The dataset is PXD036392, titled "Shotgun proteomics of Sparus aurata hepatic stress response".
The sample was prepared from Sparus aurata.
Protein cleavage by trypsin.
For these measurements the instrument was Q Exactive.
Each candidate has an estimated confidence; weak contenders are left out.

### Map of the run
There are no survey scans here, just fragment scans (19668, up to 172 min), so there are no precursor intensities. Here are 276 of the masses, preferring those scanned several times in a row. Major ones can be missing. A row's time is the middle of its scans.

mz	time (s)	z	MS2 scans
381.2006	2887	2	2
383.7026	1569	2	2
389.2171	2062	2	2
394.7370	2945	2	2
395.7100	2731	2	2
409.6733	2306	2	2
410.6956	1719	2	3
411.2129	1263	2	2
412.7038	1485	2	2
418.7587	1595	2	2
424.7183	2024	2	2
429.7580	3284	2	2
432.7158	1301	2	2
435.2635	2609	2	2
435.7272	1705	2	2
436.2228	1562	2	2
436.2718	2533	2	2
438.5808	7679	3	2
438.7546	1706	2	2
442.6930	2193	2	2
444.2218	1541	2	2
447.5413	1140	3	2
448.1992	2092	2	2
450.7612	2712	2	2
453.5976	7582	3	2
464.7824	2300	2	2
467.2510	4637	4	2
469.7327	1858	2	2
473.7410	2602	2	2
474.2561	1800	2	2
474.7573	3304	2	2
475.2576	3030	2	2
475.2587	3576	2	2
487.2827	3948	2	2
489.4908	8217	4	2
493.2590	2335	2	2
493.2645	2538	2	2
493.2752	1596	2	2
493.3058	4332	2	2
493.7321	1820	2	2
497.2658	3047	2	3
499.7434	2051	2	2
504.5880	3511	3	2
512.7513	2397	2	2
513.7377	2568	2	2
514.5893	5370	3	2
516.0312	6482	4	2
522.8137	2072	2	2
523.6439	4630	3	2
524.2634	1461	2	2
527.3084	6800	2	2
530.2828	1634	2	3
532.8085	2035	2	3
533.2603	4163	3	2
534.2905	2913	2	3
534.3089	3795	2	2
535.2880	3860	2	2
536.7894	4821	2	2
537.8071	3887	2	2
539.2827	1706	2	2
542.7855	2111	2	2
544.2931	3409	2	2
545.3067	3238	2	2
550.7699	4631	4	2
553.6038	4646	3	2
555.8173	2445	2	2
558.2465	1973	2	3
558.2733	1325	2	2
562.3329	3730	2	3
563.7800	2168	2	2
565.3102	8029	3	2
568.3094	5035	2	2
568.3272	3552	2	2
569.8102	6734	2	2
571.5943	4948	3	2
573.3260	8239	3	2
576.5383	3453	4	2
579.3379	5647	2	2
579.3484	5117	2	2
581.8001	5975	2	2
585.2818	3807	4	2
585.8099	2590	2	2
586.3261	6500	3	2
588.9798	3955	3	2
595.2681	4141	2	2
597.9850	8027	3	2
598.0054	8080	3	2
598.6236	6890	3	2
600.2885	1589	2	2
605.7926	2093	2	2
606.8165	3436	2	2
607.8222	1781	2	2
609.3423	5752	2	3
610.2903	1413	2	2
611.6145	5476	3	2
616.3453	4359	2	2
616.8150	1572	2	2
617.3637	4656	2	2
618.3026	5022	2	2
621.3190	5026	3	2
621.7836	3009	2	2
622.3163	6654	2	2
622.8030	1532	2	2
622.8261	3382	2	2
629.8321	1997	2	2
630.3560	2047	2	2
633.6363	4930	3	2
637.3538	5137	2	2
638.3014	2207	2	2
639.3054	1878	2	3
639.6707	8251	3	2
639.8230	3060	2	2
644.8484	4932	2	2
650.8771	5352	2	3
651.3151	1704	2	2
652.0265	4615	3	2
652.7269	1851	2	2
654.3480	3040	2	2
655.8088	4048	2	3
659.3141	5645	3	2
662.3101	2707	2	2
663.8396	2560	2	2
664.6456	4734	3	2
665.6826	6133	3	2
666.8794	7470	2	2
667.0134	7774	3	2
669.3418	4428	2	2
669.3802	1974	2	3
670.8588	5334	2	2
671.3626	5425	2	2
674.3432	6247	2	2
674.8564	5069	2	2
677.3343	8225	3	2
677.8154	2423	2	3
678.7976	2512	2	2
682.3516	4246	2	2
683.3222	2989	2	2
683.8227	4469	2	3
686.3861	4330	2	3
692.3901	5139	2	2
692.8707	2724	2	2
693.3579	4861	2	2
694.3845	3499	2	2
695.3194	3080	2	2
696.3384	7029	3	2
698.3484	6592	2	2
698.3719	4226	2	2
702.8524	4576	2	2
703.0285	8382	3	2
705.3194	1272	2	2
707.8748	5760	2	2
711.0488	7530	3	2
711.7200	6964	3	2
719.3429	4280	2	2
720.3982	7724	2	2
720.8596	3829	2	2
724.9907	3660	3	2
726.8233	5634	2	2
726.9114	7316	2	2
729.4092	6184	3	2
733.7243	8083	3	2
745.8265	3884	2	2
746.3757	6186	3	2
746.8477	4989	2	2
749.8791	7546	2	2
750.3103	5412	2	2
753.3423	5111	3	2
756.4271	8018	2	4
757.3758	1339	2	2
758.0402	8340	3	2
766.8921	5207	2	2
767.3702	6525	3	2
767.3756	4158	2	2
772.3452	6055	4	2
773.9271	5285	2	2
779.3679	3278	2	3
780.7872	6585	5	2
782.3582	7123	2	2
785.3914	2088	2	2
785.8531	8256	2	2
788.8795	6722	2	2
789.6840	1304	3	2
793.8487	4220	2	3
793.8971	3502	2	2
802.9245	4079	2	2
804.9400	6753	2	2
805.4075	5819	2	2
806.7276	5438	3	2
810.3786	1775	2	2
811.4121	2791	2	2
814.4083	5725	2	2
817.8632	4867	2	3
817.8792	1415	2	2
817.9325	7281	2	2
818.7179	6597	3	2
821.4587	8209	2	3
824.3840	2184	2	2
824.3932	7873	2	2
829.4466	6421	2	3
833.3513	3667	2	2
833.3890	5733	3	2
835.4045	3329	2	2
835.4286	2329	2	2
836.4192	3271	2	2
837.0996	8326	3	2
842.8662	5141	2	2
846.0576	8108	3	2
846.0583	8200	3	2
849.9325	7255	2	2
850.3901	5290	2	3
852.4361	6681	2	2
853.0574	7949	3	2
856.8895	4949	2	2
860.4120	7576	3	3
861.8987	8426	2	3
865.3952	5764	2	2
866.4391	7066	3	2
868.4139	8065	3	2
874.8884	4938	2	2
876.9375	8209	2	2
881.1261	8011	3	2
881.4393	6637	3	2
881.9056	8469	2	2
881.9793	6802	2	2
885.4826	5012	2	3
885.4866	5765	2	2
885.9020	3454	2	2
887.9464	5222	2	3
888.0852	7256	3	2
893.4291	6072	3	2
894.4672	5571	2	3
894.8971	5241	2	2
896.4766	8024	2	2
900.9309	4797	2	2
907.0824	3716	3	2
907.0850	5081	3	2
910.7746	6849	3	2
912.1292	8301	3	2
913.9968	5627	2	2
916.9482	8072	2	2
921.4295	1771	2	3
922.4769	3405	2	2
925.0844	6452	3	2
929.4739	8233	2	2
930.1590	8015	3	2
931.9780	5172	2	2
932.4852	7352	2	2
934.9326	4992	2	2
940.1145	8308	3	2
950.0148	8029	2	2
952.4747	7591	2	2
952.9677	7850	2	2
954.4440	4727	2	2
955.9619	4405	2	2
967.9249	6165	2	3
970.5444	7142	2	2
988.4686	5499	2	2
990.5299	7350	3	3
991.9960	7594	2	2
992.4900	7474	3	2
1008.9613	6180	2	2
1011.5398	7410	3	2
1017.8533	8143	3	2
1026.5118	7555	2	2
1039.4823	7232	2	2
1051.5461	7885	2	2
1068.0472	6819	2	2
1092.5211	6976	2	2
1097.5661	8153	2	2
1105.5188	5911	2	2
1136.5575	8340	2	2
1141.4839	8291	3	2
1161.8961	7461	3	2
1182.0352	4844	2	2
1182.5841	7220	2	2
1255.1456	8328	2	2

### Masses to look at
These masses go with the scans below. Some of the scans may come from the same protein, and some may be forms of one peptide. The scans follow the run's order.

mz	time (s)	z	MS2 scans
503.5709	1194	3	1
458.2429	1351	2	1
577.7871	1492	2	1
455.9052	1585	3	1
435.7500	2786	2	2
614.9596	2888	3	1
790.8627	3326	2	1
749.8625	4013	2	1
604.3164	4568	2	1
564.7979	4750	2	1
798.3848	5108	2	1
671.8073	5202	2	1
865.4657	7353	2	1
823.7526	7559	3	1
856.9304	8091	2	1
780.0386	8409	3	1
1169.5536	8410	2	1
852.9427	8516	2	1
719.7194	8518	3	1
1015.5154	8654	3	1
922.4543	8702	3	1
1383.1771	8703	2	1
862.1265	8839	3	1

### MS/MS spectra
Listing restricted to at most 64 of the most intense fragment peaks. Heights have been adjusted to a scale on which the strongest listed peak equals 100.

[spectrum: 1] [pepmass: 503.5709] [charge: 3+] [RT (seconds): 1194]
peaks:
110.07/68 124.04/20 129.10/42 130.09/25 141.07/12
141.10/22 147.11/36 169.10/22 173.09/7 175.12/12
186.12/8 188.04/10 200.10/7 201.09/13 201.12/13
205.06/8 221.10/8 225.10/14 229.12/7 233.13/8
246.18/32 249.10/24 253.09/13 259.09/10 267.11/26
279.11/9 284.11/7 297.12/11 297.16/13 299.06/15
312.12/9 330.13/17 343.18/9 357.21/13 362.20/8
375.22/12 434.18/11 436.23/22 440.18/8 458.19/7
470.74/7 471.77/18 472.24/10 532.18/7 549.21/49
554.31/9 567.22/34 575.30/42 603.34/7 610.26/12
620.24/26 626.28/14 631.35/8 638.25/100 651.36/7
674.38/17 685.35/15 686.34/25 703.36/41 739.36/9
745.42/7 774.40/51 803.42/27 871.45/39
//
Peptide matches: {"EHGQDAPAQAEEVK": "99%"}
Source protein: Heterogeneous nuclear ribonucleoprotein U like 1 (HNRNPUL1, A0A671XLI7)
Explained peaks: 638.25 -> b6, 110.07 -> H immonium, 774.40 -> y7, 549.21 -> b5-18, 575.30 -> y5, 129.10 -> y1-18, 703.36 -> y6, 871.45 -> y8, 147.11 -> y1, 567.22 -> b5, 246.18 -> y2, 620.24 -> b6-18, 267.11 -> b2, 130.09 -> y1-17, 686.34 -> y6-17, 249.10 -> b2-18, 141.10 -> AP-28 internal, 169.10 -> AP internal, 436.23 -> y8^2, 330.13 -> AEE internal, 685.35 -> y6-18, 626.28 -> PAQAEE internal, 357.21 -> y3-18, 201.12 -> EV-28 internal, 201.09 -> AE internal, 297.16 -> PAQ internal, 610.26 -> a6, 375.22 -> y3, 434.18 -> b4-18, 259.09 -> EE internal, 343.18 -> y6-18^2, 312.12 -> AEE-18 internal, 200.10 -> AQ internal, 458.19 -> QAEE internal, 284.11 -> b5^2, 173.09 -> AE-28 internal, 229.12 -> EV internal

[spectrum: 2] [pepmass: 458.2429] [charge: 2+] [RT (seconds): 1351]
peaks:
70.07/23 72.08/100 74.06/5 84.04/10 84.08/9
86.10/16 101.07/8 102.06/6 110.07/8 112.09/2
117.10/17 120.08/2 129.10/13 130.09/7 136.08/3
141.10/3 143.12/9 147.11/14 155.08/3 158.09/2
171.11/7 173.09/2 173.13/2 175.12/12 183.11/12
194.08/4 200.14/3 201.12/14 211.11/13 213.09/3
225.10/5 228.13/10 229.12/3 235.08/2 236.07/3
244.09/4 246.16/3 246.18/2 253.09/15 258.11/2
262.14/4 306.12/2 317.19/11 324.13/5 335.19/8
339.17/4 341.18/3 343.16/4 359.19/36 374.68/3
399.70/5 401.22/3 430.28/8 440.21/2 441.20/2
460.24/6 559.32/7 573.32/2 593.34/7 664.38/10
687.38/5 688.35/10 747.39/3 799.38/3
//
Peptide matches: {"VQDLTPDK": "99%"}
Source protein: Aspartate--tRNA ligase, cytoplasmic (DARS1, A0A671XKG4)
Explained peaks: 72.08 -> V immonium, 359.19 -> y3, 70.07 -> P immonium, 86.10 -> L/I immonium, 147.11 -> y1, 201.12 -> DL-28 internal, 129.10 -> y1-18, 211.11 -> b2-17, 228.13 -> b2, 688.35 -> y6, 84.04 -> Q-17 immonium, 84.08 -> K-17 immonium, 101.07 -> Q immonium, 130.09 -> y1-17, 460.24 -> y4, 399.70 -> y7-18^2, 74.06 -> T immonium, 244.09 -> QD internal, 343.16 -> b3, 262.14 -> y2, 341.18 -> y3-18, 213.09 -> PD internal, 229.12 -> DL internal, 200.14 -> a2, 799.38 -> y7-17, 573.32 -> y5

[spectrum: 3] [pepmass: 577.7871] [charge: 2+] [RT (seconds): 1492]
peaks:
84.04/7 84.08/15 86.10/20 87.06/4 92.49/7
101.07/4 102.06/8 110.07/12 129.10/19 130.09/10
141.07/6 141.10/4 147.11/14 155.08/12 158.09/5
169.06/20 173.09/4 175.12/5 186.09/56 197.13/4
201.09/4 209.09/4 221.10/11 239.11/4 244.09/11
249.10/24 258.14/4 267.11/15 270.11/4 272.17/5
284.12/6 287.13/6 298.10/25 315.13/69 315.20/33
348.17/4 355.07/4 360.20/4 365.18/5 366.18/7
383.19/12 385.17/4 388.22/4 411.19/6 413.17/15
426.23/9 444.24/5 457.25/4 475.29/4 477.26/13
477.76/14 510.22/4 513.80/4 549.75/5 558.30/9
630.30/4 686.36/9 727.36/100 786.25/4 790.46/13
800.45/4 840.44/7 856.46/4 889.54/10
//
Peptide matches: {"ANEIPADEPAK": "99%"}
Source protein: Thioredoxin domain-containing protein 5 (TXNDC5, A0A671VP65)
Explained peaks: 727.36 -> y7, 315.13 -> b3, 186.09 -> b2, 315.20 -> y3, 298.10 -> b3-17, 86.10 -> L/I immonium, 169.06 -> b2-17, 129.10 -> y1-18, 413.17 -> PADE internal, 84.08 -> K-17 immonium, 147.11 -> y1, 244.09 -> NE internal, 130.09 -> y1-17, 426.23 -> y4-18, 102.06 -> E immonium, 84.04 -> E-18 immonium, 840.44 -> y8, 284.12 -> PAD internal, 411.19 -> b4-17, 287.13 -> a3, 444.24 -> y4, 158.09 -> a2, 630.30 -> y6, 510.22 -> PADEP internal, 87.06 -> N immonium

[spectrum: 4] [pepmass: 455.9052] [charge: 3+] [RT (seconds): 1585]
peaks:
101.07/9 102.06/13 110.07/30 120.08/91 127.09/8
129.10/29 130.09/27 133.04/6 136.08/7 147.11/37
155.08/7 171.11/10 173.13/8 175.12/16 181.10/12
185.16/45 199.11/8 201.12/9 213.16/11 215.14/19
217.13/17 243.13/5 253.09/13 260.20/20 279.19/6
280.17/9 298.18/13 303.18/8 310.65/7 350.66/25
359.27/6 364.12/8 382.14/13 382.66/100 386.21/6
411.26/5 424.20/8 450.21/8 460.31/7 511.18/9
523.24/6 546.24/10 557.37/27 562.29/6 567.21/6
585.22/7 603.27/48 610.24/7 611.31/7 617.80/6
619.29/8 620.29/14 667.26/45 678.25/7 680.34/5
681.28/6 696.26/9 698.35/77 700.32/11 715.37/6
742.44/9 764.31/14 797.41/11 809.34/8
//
Peptide matches: {"LEDHEGQPTVLK": "99%"}
Source protein: Cysteine--tRNA ligase, cytoplasmic (CARS1, A0A671X7Q2)
Explained peaks: 147.11 -> y1, 110.07 -> H immonium, 129.10 -> y1-18, 130.09 -> y1-17, 557.37 -> y5, 260.20 -> y2, 215.14 -> a2, 102.06 -> E immonium, 298.18 -> PTV internal, 382.14 -> EDH internal, 280.17 -> PTV-18 internal, 511.18 -> EDHE internal, 742.44 -> y7, 101.07 -> Q immonium, 364.12 -> EDH-18 internal, 809.34 -> b7, 460.31 -> y4, 681.28 -> b6, 279.19 -> y5^2, 359.27 -> y3, 617.80 -> y11-18^2, 562.29 -> y10^2, 243.13 -> b2, 411.26 -> PTVL internal

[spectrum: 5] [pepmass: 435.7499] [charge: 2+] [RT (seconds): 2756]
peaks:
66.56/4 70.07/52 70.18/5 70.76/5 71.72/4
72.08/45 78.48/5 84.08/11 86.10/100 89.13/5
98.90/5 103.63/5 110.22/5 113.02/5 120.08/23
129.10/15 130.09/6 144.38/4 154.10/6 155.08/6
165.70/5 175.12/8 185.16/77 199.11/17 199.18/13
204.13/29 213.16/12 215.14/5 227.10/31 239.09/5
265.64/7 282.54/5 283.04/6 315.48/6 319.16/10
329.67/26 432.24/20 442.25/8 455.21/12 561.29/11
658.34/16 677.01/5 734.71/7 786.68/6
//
Peptide matches: no reliable match

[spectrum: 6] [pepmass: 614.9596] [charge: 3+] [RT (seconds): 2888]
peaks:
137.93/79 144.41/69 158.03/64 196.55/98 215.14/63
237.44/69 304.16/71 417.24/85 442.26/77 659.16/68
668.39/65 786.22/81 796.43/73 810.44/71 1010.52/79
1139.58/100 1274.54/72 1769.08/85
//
Peptide matches: {"IESC(cam)SQQDVELHIER": "90%"}
Source protein: Aspartate--tRNA ligase, cytoplasmic (DARS1, A0A671XKG4)
Explained peaks: 417.24 -> y3, 1010.52 -> y8, 796.43 -> y6, 304.16 -> y2, 215.14 -> a2

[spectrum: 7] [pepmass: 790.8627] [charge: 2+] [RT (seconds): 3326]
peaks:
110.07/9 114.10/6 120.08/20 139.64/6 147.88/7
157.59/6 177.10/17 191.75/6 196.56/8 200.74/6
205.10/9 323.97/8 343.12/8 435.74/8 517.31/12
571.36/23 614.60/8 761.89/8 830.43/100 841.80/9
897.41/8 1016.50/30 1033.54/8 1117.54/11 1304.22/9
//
Peptide matches: {"GFGDSTGEPSEAGLTR": "90%"}
Source protein: AB hydrolase-1 domain-containing protein (A0A671WL38)
Explained peaks: 830.43 -> y8, 1016.50 -> y10, 120.08 -> F immonium, 177.10 -> a2, 517.31 -> y5, 1117.54 -> y11, 205.10 -> b2

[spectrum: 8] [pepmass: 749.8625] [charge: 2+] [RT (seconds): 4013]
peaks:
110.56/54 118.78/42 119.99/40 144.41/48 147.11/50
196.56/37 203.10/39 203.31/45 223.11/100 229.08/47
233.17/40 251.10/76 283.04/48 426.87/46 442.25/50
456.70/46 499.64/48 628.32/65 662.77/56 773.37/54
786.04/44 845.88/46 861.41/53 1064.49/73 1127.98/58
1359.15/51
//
Peptide matches: {"SYLAGFSPSQADQK": "90%"}
Source protein: Cysteine--tRNA ligase, cytoplasmic (CARS1, A0A671X7Q2)
Explained peaks: 223.11 -> a2, 251.10 -> b2, 1064.49 -> y10, 773.37 -> y7, 147.11 -> y1

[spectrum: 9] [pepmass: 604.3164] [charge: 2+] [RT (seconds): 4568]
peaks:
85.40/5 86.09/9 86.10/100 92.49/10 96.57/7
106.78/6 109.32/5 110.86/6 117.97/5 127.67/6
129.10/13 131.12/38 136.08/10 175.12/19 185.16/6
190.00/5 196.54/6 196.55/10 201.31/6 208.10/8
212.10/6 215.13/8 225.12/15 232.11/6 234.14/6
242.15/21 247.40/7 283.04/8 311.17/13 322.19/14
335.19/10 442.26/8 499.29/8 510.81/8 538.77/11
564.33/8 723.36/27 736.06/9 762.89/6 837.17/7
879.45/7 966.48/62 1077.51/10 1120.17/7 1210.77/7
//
Peptide matches: {"LQSGVC(cam)QLFR": "99%"}
Source protein: Aspartate--tRNA ligase, cytoplasmic (DARS1, A0A671XKG4)
Explained peaks: 86.10 -> L/I immonium, 966.48 -> y8, 723.36 -> y5, 242.15 -> b2, 175.12 -> y1, 225.12 -> b2-17, 322.19 -> y2, 311.17 -> b3-18, 538.77 -> y9-18^2, 1077.51 -> y9-17, 879.45 -> y7

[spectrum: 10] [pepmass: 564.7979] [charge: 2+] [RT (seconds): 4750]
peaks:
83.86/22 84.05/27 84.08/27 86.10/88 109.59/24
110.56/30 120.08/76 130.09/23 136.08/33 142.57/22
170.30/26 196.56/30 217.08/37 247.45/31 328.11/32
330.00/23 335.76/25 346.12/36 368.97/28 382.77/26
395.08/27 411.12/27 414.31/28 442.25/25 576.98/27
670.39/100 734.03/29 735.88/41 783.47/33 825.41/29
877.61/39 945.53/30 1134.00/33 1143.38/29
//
Peptide matches: {"DETLPELGVR": "60%"}
Source protein: Cysteine--tRNA ligase, cytoplasmic (CARS1, A0A671X7Q2), if the peptide is right
Explained peaks: 670.39 -> y6, 86.10 -> L/I immonium, 217.08 -> a2, 346.12 -> b3, 783.47 -> y7, 328.11 -> b3-18, 84.05 -> E-18 immonium

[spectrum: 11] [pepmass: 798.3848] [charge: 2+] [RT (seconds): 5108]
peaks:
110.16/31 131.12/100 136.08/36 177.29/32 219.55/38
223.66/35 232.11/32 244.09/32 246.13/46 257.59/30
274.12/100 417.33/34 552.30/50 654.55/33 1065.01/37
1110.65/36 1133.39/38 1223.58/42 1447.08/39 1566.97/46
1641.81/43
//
Peptide matches: {"LC(cam)VEEDGGALLYEK": "60%"}
Source protein: Hexose-6-phosphate dehydrogenase/glucose 1-dehydrogenase (H6PD, A0A671WC99), if the peptide is right
Explained peaks: 274.12 -> b2, 552.30 -> y4, 246.13 -> a2, 1223.58 -> y11, 136.08 -> Y immonium

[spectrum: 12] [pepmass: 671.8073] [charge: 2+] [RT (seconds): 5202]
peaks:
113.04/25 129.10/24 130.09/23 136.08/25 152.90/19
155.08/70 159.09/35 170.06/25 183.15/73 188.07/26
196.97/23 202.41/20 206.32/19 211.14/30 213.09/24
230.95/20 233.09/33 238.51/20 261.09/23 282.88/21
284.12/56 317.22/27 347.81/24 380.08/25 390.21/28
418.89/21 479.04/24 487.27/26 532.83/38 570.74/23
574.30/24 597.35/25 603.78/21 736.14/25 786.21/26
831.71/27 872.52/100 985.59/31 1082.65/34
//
Peptide matches: {"PGEPSWDSPWGK": "90%"}
Source protein: Cysteine--tRNA ligase, cytoplasmic (CARS1, A0A671X7Q2)
Explained peaks: 155.08 -> b2, 284.12 -> b3, 159.09 -> W immonium, 390.21 -> y3, 487.27 -> y4, 129.10 -> y1-18, 574.30 -> y5, 130.09 -> y1-17

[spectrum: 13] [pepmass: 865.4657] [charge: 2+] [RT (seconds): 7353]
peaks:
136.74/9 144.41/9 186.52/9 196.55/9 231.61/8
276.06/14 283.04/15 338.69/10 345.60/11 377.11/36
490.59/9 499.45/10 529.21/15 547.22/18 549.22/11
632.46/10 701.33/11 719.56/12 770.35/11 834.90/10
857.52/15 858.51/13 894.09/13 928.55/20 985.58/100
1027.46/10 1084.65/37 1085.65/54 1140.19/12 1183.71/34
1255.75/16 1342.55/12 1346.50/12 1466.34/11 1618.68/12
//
Peptide matches: {"TC(cam)DVAVVGAGIVGLATAR": "90%"}
Source protein: L-2-hydroxyglutarate dehydrogenase, mitochondrial (L2HGDH, A0A671X3U8)
Explained peaks: 985.58 -> y11, 1084.65 -> y12, 377.11 -> b3, 1183.71 -> y13, 928.55 -> y10, 547.22 -> b5, 857.52 -> y9, 529.21 -> b5-18, 276.06 -> C(cam)D internal

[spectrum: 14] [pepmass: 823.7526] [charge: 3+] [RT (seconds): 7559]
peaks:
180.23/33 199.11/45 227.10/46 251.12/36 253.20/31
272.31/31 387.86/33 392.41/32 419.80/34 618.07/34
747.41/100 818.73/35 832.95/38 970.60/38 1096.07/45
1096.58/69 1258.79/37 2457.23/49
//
Peptide matches: {"FMPENSVGRPPYAYIPFSAGLR": "60%"}
Source protein: Cytochrome P450 4V2 (CYP4V2, A0A671YJA4), if the peptide is right
Explained peaks: 747.41 -> y7, 1096.58 -> y20^2 M+1, 1096.07 -> y20^2, 832.95 -> y15^2, 251.12 -> a2

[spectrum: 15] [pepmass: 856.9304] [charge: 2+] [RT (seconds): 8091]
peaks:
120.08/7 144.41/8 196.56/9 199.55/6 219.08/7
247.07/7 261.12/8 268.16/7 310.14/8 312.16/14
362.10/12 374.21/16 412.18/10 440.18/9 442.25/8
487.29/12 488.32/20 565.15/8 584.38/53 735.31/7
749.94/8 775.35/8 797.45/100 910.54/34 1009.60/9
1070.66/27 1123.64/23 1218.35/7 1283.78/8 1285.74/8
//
Peptide matches: {"DMDDLNVLPPDVLTR": "99%"}
Source protein: Cysteine--tRNA ligase, cytoplasmic (CARS1, A0A671X7Q2)
Explained peaks: 797.45 -> y7, 910.54 -> y8, 1123.64 -> y10, 488.32 -> y4, 312.16 -> PDV internal, 362.10 -> b3, 1009.60 -> y9, 310.14 -> PPD internal, 219.08 -> a2, 247.07 -> b2

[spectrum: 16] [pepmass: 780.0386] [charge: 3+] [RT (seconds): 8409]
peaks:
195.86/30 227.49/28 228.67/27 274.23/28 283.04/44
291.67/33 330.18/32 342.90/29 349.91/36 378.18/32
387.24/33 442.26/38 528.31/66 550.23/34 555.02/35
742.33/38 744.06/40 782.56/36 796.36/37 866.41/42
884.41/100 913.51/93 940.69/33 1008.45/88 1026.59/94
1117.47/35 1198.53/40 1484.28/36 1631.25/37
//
Peptide matches: {"TPANSAEAAALFSVPDFVGDAC(cam)K": "90%"}
Source protein: Major vault protein (MVP, A0A671WGR6)
Explained peaks: 884.41 -> b10, 1008.45 -> y9, 866.41 -> b10-18, 742.33 -> b8, 796.36 -> y7, 550.23 -> y5, 378.18 -> y3

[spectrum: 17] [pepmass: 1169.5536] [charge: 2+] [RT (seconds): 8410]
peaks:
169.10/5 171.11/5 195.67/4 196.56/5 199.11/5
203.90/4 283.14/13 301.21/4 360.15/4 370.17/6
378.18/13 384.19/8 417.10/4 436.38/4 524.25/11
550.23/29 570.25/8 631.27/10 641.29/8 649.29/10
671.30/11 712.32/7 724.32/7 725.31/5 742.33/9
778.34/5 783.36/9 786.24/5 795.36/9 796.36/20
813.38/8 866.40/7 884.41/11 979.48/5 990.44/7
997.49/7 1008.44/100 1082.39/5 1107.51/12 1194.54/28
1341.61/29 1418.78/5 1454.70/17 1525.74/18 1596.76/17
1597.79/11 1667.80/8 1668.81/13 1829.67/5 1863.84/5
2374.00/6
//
Same neutral mass as scan 16, in a different charge state and at about the same time. The peaks in common include scan 16's b8, b10, y3, y5, y7 and y9.
Peptide matches: {"TPANSAEAAALFSVPDFVGDAC(cam)K": "99%"}
Source protein: Major vault protein (MVP, A0A671WGR6)
Explained peaks: 1008.44 -> y9, 550.23 -> y5, 1341.61 -> y12, 1194.54 -> y11, 796.36 -> y7, 1525.74 -> y14, 1596.76 -> y15, 1454.70 -> y13, 1668.81 -> y16 M+1, 283.14 -> PAN internal, 378.18 -> y3, 1107.51 -> y10, 884.41 -> b10, 671.30 -> b7, 524.25 -> b6-18, 631.27 -> PDFVGD internal, 649.29 -> y6, 795.36 -> b9-18, 742.33 -> b8, 1667.80 -> y16, 813.38 -> b9, 570.25 -> PANSAE internal, 384.19 -> b4, 866.40 -> b10-18, 724.32 -> b8-18, 997.49 -> b11, 990.44 -> y9-18, 370.17 -> PANS internal, 171.11 -> a2, 199.11 -> b2, 725.31 -> b8-17, 169.10 -> PA internal, 979.48 -> b11-18, 360.15 -> PDF internal

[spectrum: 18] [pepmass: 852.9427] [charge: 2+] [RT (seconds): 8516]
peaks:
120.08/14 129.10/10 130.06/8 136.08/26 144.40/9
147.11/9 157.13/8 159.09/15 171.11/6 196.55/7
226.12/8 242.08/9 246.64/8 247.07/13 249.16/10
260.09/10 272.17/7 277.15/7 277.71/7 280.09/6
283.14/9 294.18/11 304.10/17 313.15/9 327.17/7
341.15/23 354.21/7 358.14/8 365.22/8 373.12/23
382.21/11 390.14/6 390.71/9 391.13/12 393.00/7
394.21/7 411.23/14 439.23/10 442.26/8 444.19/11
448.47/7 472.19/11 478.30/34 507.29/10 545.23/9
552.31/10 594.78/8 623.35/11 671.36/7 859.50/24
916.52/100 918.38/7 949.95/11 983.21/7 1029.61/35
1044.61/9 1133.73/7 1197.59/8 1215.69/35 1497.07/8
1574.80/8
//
Peptide matches: {"MDGSVWLGPNAVLAFK": "99%"}
Source protein: L-2-hydroxyglutarate dehydrogenase, mitochondrial (L2HGDH, A0A671X3U8)
Explained peaks: 916.52 -> y9, 1215.69 -> y11, 1029.61 -> y10, 478.30 -> y4, 859.50 -> y8, 373.12 -> b4-18, 304.10 -> b3, 159.09 -> W immonium, 120.08 -> F immonium, 247.07 -> b2, 391.13 -> b4, 294.18 -> y2, 472.19 -> b5-18, 382.21 -> LGPN internal, 260.09 -> DGS internal, 129.10 -> y1-18, 147.11 -> y1, 242.08 -> DGS-18 internal, 283.14 -> PNA internal, 365.22 -> y3, 277.15 -> y2-17, 171.11 -> LG internal

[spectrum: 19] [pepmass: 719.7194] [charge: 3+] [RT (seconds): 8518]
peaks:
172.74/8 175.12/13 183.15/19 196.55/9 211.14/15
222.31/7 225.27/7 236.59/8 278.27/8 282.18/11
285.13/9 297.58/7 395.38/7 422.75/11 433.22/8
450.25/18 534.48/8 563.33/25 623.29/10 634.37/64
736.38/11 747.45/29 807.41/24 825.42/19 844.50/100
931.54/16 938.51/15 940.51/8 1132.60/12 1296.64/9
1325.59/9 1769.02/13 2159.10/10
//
Peptide matches: {"EAGVFHLALSGGSSPLALFQR": "99%"}
Source protein: Hexose-6-phosphate dehydrogenase/glucose 1-dehydrogenase (H6PD, A0A671WC99)
Explained peaks: 844.50 -> y7, 634.37 -> y5, 747.45 -> y6, 563.33 -> y4, 807.41 -> b8-18, 825.42 -> b8, 183.15 -> PL-28 internal, 450.25 -> y3, 931.54 -> y8, 938.51 -> b9, 211.14 -> PL internal, 175.12 -> y1, 282.18 -> PLA internal, 736.38 -> b7-18, 422.75 -> y7^2, 623.29 -> b6-18, 285.13 -> FH internal, 433.22 -> y3-17

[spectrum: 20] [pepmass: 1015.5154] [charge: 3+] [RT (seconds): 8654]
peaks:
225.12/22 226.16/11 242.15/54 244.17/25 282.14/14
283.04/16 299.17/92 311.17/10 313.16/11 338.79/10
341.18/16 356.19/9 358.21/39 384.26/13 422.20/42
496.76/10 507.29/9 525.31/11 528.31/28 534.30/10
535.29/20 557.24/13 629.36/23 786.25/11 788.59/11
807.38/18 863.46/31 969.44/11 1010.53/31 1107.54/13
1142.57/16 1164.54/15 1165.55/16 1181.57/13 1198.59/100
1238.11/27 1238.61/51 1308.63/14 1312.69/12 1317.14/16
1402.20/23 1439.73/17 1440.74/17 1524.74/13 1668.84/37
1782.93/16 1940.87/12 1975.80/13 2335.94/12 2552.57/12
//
Peptide matches: {"LQGLGTPGTWDHITQQIGMFSFTGLNPK": "90%"}
Source protein: Aspartate aminotransferase (GOT1, A0A671WT87)
Explained peaks: 1198.59 -> y11, 299.17 -> b3, 242.15 -> b2, 1238.61 -> y22^2 M+1, 358.21 -> y3, 1668.84 -> y15, 863.46 -> y8, 1010.53 -> y9, 528.31 -> y5, 1238.11 -> y22^2, 244.17 -> y2, 629.36 -> y6, 1402.20 -> y26^2, 225.12 -> b2-17, 1440.74 -> y13 M+1, 1439.73 -> y13, 341.18 -> y3-17, 1317.14 -> y24^2, 1308.63 -> y24-17^2, 282.14 -> b3-17, 1181.57 -> y11-17, 557.24 -> PGTWD internal, 226.16 -> y2-18, 496.76 -> y9-18^2, 356.19 -> QGLG internal

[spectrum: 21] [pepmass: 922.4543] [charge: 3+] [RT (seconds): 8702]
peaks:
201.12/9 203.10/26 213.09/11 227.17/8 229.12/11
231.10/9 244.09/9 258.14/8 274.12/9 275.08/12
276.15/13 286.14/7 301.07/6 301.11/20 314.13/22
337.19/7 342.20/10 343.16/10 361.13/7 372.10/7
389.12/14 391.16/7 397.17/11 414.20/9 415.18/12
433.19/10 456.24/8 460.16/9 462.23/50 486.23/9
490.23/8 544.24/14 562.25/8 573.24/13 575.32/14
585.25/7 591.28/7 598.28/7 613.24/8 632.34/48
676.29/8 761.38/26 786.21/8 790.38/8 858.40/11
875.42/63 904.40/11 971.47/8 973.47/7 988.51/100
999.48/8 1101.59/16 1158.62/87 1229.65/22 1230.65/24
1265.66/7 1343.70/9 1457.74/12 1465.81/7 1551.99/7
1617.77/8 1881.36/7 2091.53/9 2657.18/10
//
Peptide matches: {"TTETFGGIDILC(cam)NNAGILNEGLWEK": "99%"}
Source protein: 15-hydroxyprostaglandin dehydrogenase [NAD(+)] (zgc:56585, A0A671YDM0)
Explained peaks: 988.51 -> y8, 1158.62 -> y10, 875.42 -> y7, 462.23 -> y3, 632.34 -> y5, 203.10 -> b2, 761.38 -> y6, 1230.65 -> y11 M+1, 1229.65 -> y11, 314.13 -> b3-18, 301.11 -> NEG internal, 1101.59 -> y9, 389.12 -> C(cam)NN internal, 575.32 -> y4, 276.15 -> y2, 1457.74 -> y13, 275.08 -> C(cam)N internal, 415.18 -> b4-18, 229.12 -> ID internal, 904.40 -> b9-18, 858.40 -> y7-17, 213.09 -> TE-18 internal, 343.16 -> GGID internal, 433.19 -> b4, 342.20 -> IDI internal, 414.20 -> LNEG internal, 231.10 -> TE internal, 244.09 -> NE internal, 1343.70 -> y12, 274.12 -> LC(cam) internal, 486.23 -> EGLW internal, 460.16 -> C(cam)NNA internal, 201.12 -> ID-28 internal, 971.47 -> y8-17, 258.14 -> y2-18, 562.25 -> b5-18, 227.17 -> IL internal, 1617.77 -> y14, 676.29 -> b7-18, 286.14 -> GID internal

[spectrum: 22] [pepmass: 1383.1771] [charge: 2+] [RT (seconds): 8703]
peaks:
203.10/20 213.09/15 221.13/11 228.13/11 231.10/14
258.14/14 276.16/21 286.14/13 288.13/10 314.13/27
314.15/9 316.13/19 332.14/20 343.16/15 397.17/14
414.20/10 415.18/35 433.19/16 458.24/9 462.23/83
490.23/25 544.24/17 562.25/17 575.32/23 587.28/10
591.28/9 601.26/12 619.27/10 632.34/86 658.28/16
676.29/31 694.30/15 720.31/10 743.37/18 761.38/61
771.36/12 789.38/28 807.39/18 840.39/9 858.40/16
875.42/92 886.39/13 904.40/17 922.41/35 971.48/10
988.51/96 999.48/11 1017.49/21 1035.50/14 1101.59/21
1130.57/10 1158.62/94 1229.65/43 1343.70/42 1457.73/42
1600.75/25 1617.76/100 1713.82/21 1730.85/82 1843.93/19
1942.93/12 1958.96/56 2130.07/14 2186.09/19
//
The same neutral mass as scan 21, in a different charge state and at about the same time. Recurring here: scan 21's y7, y8, y9, y10, y11, y12, y13 and y14.
Peptide matches: {"TTETFGGIDILC(cam)NNAGILNEGLWEK": "99%"}
Source protein: 15-hydroxyprostaglandin dehydrogenase [NAD(+)] (zgc:56585, A0A671YDM0)
Explained peaks: 1617.76 -> y14, 988.51 -> y8, 1158.62 -> y10, 875.42 -> y7, 632.34 -> y5, 462.23 -> y3, 1730.85 -> y15, 761.38 -> y6, 1958.96 -> y17, 1229.65 -> y11, 1457.73 -> y13, 1343.70 -> y12, 415.18 -> b4-18, 922.41 -> b9, 676.29 -> b7-18, 789.38 -> b8-18, 314.13 -> b3-18, 1600.75 -> y14-17, 575.32 -> y4, 1017.49 -> b10-18, 1101.59 -> y9, 1713.82 -> y15-17, 276.16 -> y2, 203.10 -> b2, 332.14 -> b3, 2186.09 -> y20, 1843.93 -> y16, 316.13 -> WE internal, 743.37 -> y6-18, 807.39 -> b8, 904.40 -> b9-18, 562.25 -> b5-18, 433.19 -> b4, 858.40 -> y7-17, 343.16 -> GGID internal, 694.30 -> b7, 213.09 -> TE-18 internal, 258.14 -> y2-18, 1035.50 -> b10, 231.10 -> TE internal, 286.14 -> GID internal, 228.13 -> LN internal, 288.13 -> WE-28 internal, 414.20 -> LNEG internal, 971.48 -> y8-17, 1130.57 -> b11-18, 619.27 -> b6-18

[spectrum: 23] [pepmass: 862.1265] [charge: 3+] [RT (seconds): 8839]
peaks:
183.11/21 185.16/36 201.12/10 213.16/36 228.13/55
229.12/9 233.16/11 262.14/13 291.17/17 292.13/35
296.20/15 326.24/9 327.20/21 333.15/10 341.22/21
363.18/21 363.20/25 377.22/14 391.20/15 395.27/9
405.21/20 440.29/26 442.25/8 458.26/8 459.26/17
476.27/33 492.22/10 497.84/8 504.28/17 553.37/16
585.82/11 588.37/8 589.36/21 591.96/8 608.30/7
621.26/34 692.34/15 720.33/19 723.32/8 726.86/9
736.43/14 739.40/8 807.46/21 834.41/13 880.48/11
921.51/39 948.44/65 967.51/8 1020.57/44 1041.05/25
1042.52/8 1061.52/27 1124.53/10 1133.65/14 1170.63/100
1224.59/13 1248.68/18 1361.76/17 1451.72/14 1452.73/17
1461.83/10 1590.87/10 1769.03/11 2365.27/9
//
Peptide matches: {"VGAYLPGAHEEVLDIVNAFILTDK": "99%"}
Source protein: Major vault protein (MVP, A0A671WGR6)
Explained peaks: 228.13 -> b3, 1020.57 -> y9, 921.51 -> y8, 185.16 -> VL-28 internal, 213.16 -> VL internal, 292.13 -> GAY internal, 621.26 -> PGAHEE internal, 476.27 -> y4, 1041.05 -> y19^2, 363.20 -> a4, 807.46 -> y7, 327.20 -> IVN internal, 363.18 -> y3, 589.36 -> y5, 405.21 -> GAYL internal, 1248.68 -> y11, 504.28 -> b5, 1452.73 -> b14 M+1, 1361.76 -> y12, 391.20 -> b4, 1451.72 -> b14, 1133.65 -> y10, 736.43 -> y6, 262.14 -> y2, 333.15 -> NAF internal, 492.22 -> PGAHE internal, 1124.53 -> b11, 201.12 -> EV-28 internal, 229.12 -> EV internal, 458.26 -> y4-18

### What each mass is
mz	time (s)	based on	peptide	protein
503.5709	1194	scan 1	EHGQDAPAQAEEVK	HNRNPUL1
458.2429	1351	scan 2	VQDLTPDK	DARS1
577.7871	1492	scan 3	ANEIPADEPAK	TXNDC5
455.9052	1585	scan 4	LEDHEGQPTVLK	CARS1
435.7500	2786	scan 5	unlabelled	-
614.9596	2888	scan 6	IESC(cam)SQQDVELHIER	DARS1
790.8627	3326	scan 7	GFGDSTGEPSEAGLTR	AB hydrolase-1 domain-containing protein (A0A671WL38)
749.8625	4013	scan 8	SYLAGFSPSQADQK	CARS1
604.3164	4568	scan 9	LQSGVC(cam)QLFR	DARS1
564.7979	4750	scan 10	DETLPELGVR (uncertain)	CARS1, if the peptide is right
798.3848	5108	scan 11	LC(cam)VEEDGGALLYEK (uncertain)	H6PD, if the peptide is right
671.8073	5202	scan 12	PGEPSWDSPWGK	CARS1
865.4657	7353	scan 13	TC(cam)DVAVVGAGIVGLATAR	L2HGDH
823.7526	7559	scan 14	FMPENSVGRPPYAYIPFSAGLR (uncertain)	CYP4V2, if the peptide is right
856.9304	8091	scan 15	DMDDLNVLPPDVLTR	CARS1
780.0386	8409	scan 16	TPANSAEAAALFSVPDFVGDAC(cam)K	MVP
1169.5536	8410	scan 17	TPANSAEAAALFSVPDFVGDAC(cam)K	MVP
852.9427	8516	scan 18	MDGSVWLGPNAVLAFK	L2HGDH
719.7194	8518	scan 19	EAGVFHLALSGGSSPLALFQR	H6PD
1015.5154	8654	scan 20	LQGLGTPGTWDHITQQIGMFSFTGLNPK	GOT1
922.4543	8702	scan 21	TTETFGGIDILC(cam)NNAGILNEGLWEK	15-hydroxyprostaglandin dehydrogenase [NAD(+)] (A0A671YDM0)
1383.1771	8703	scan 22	TTETFGGIDILC(cam)NNAGILNEGLWEK	15-hydroxyprostaglandin dehydrogenase [NAD(+)] (A0A671YDM0)
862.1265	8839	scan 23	VGAYLPGAHEEVLDIVNAFILTDK	MVP

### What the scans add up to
- Scans 2, 6 and 9: 3 peptides of Aspartate--tRNA ligase, cytoplasmic (DARS1, A0A671XKG4). These scans cover residues 78-85, 157-171 and 228-237 of its 531 residues.
- Scans 4, 8, 12 and 15: 4 peptides of Cysteine--tRNA ligase, cytoplasmic (CARS1, A0A671X7Q2). These scans cover residues 46-59, 313-327, 415-426 and 714-725 of its 832 residues. Scan 10 may belong here too.
- Scans 13 and 18: 2 peptides of L-2-hydroxyglutarate dehydrogenase, mitochondrial (L2HGDH, A0A671X3U8). These scans cover residues 57-74 and 328-343 of its 472 residues.
- Scans 16, 17 and 23: 2 peptides of Major vault protein (MVP, A0A671WGR6). These scans cover residues 214-237 and 582-604 of its 882 residues.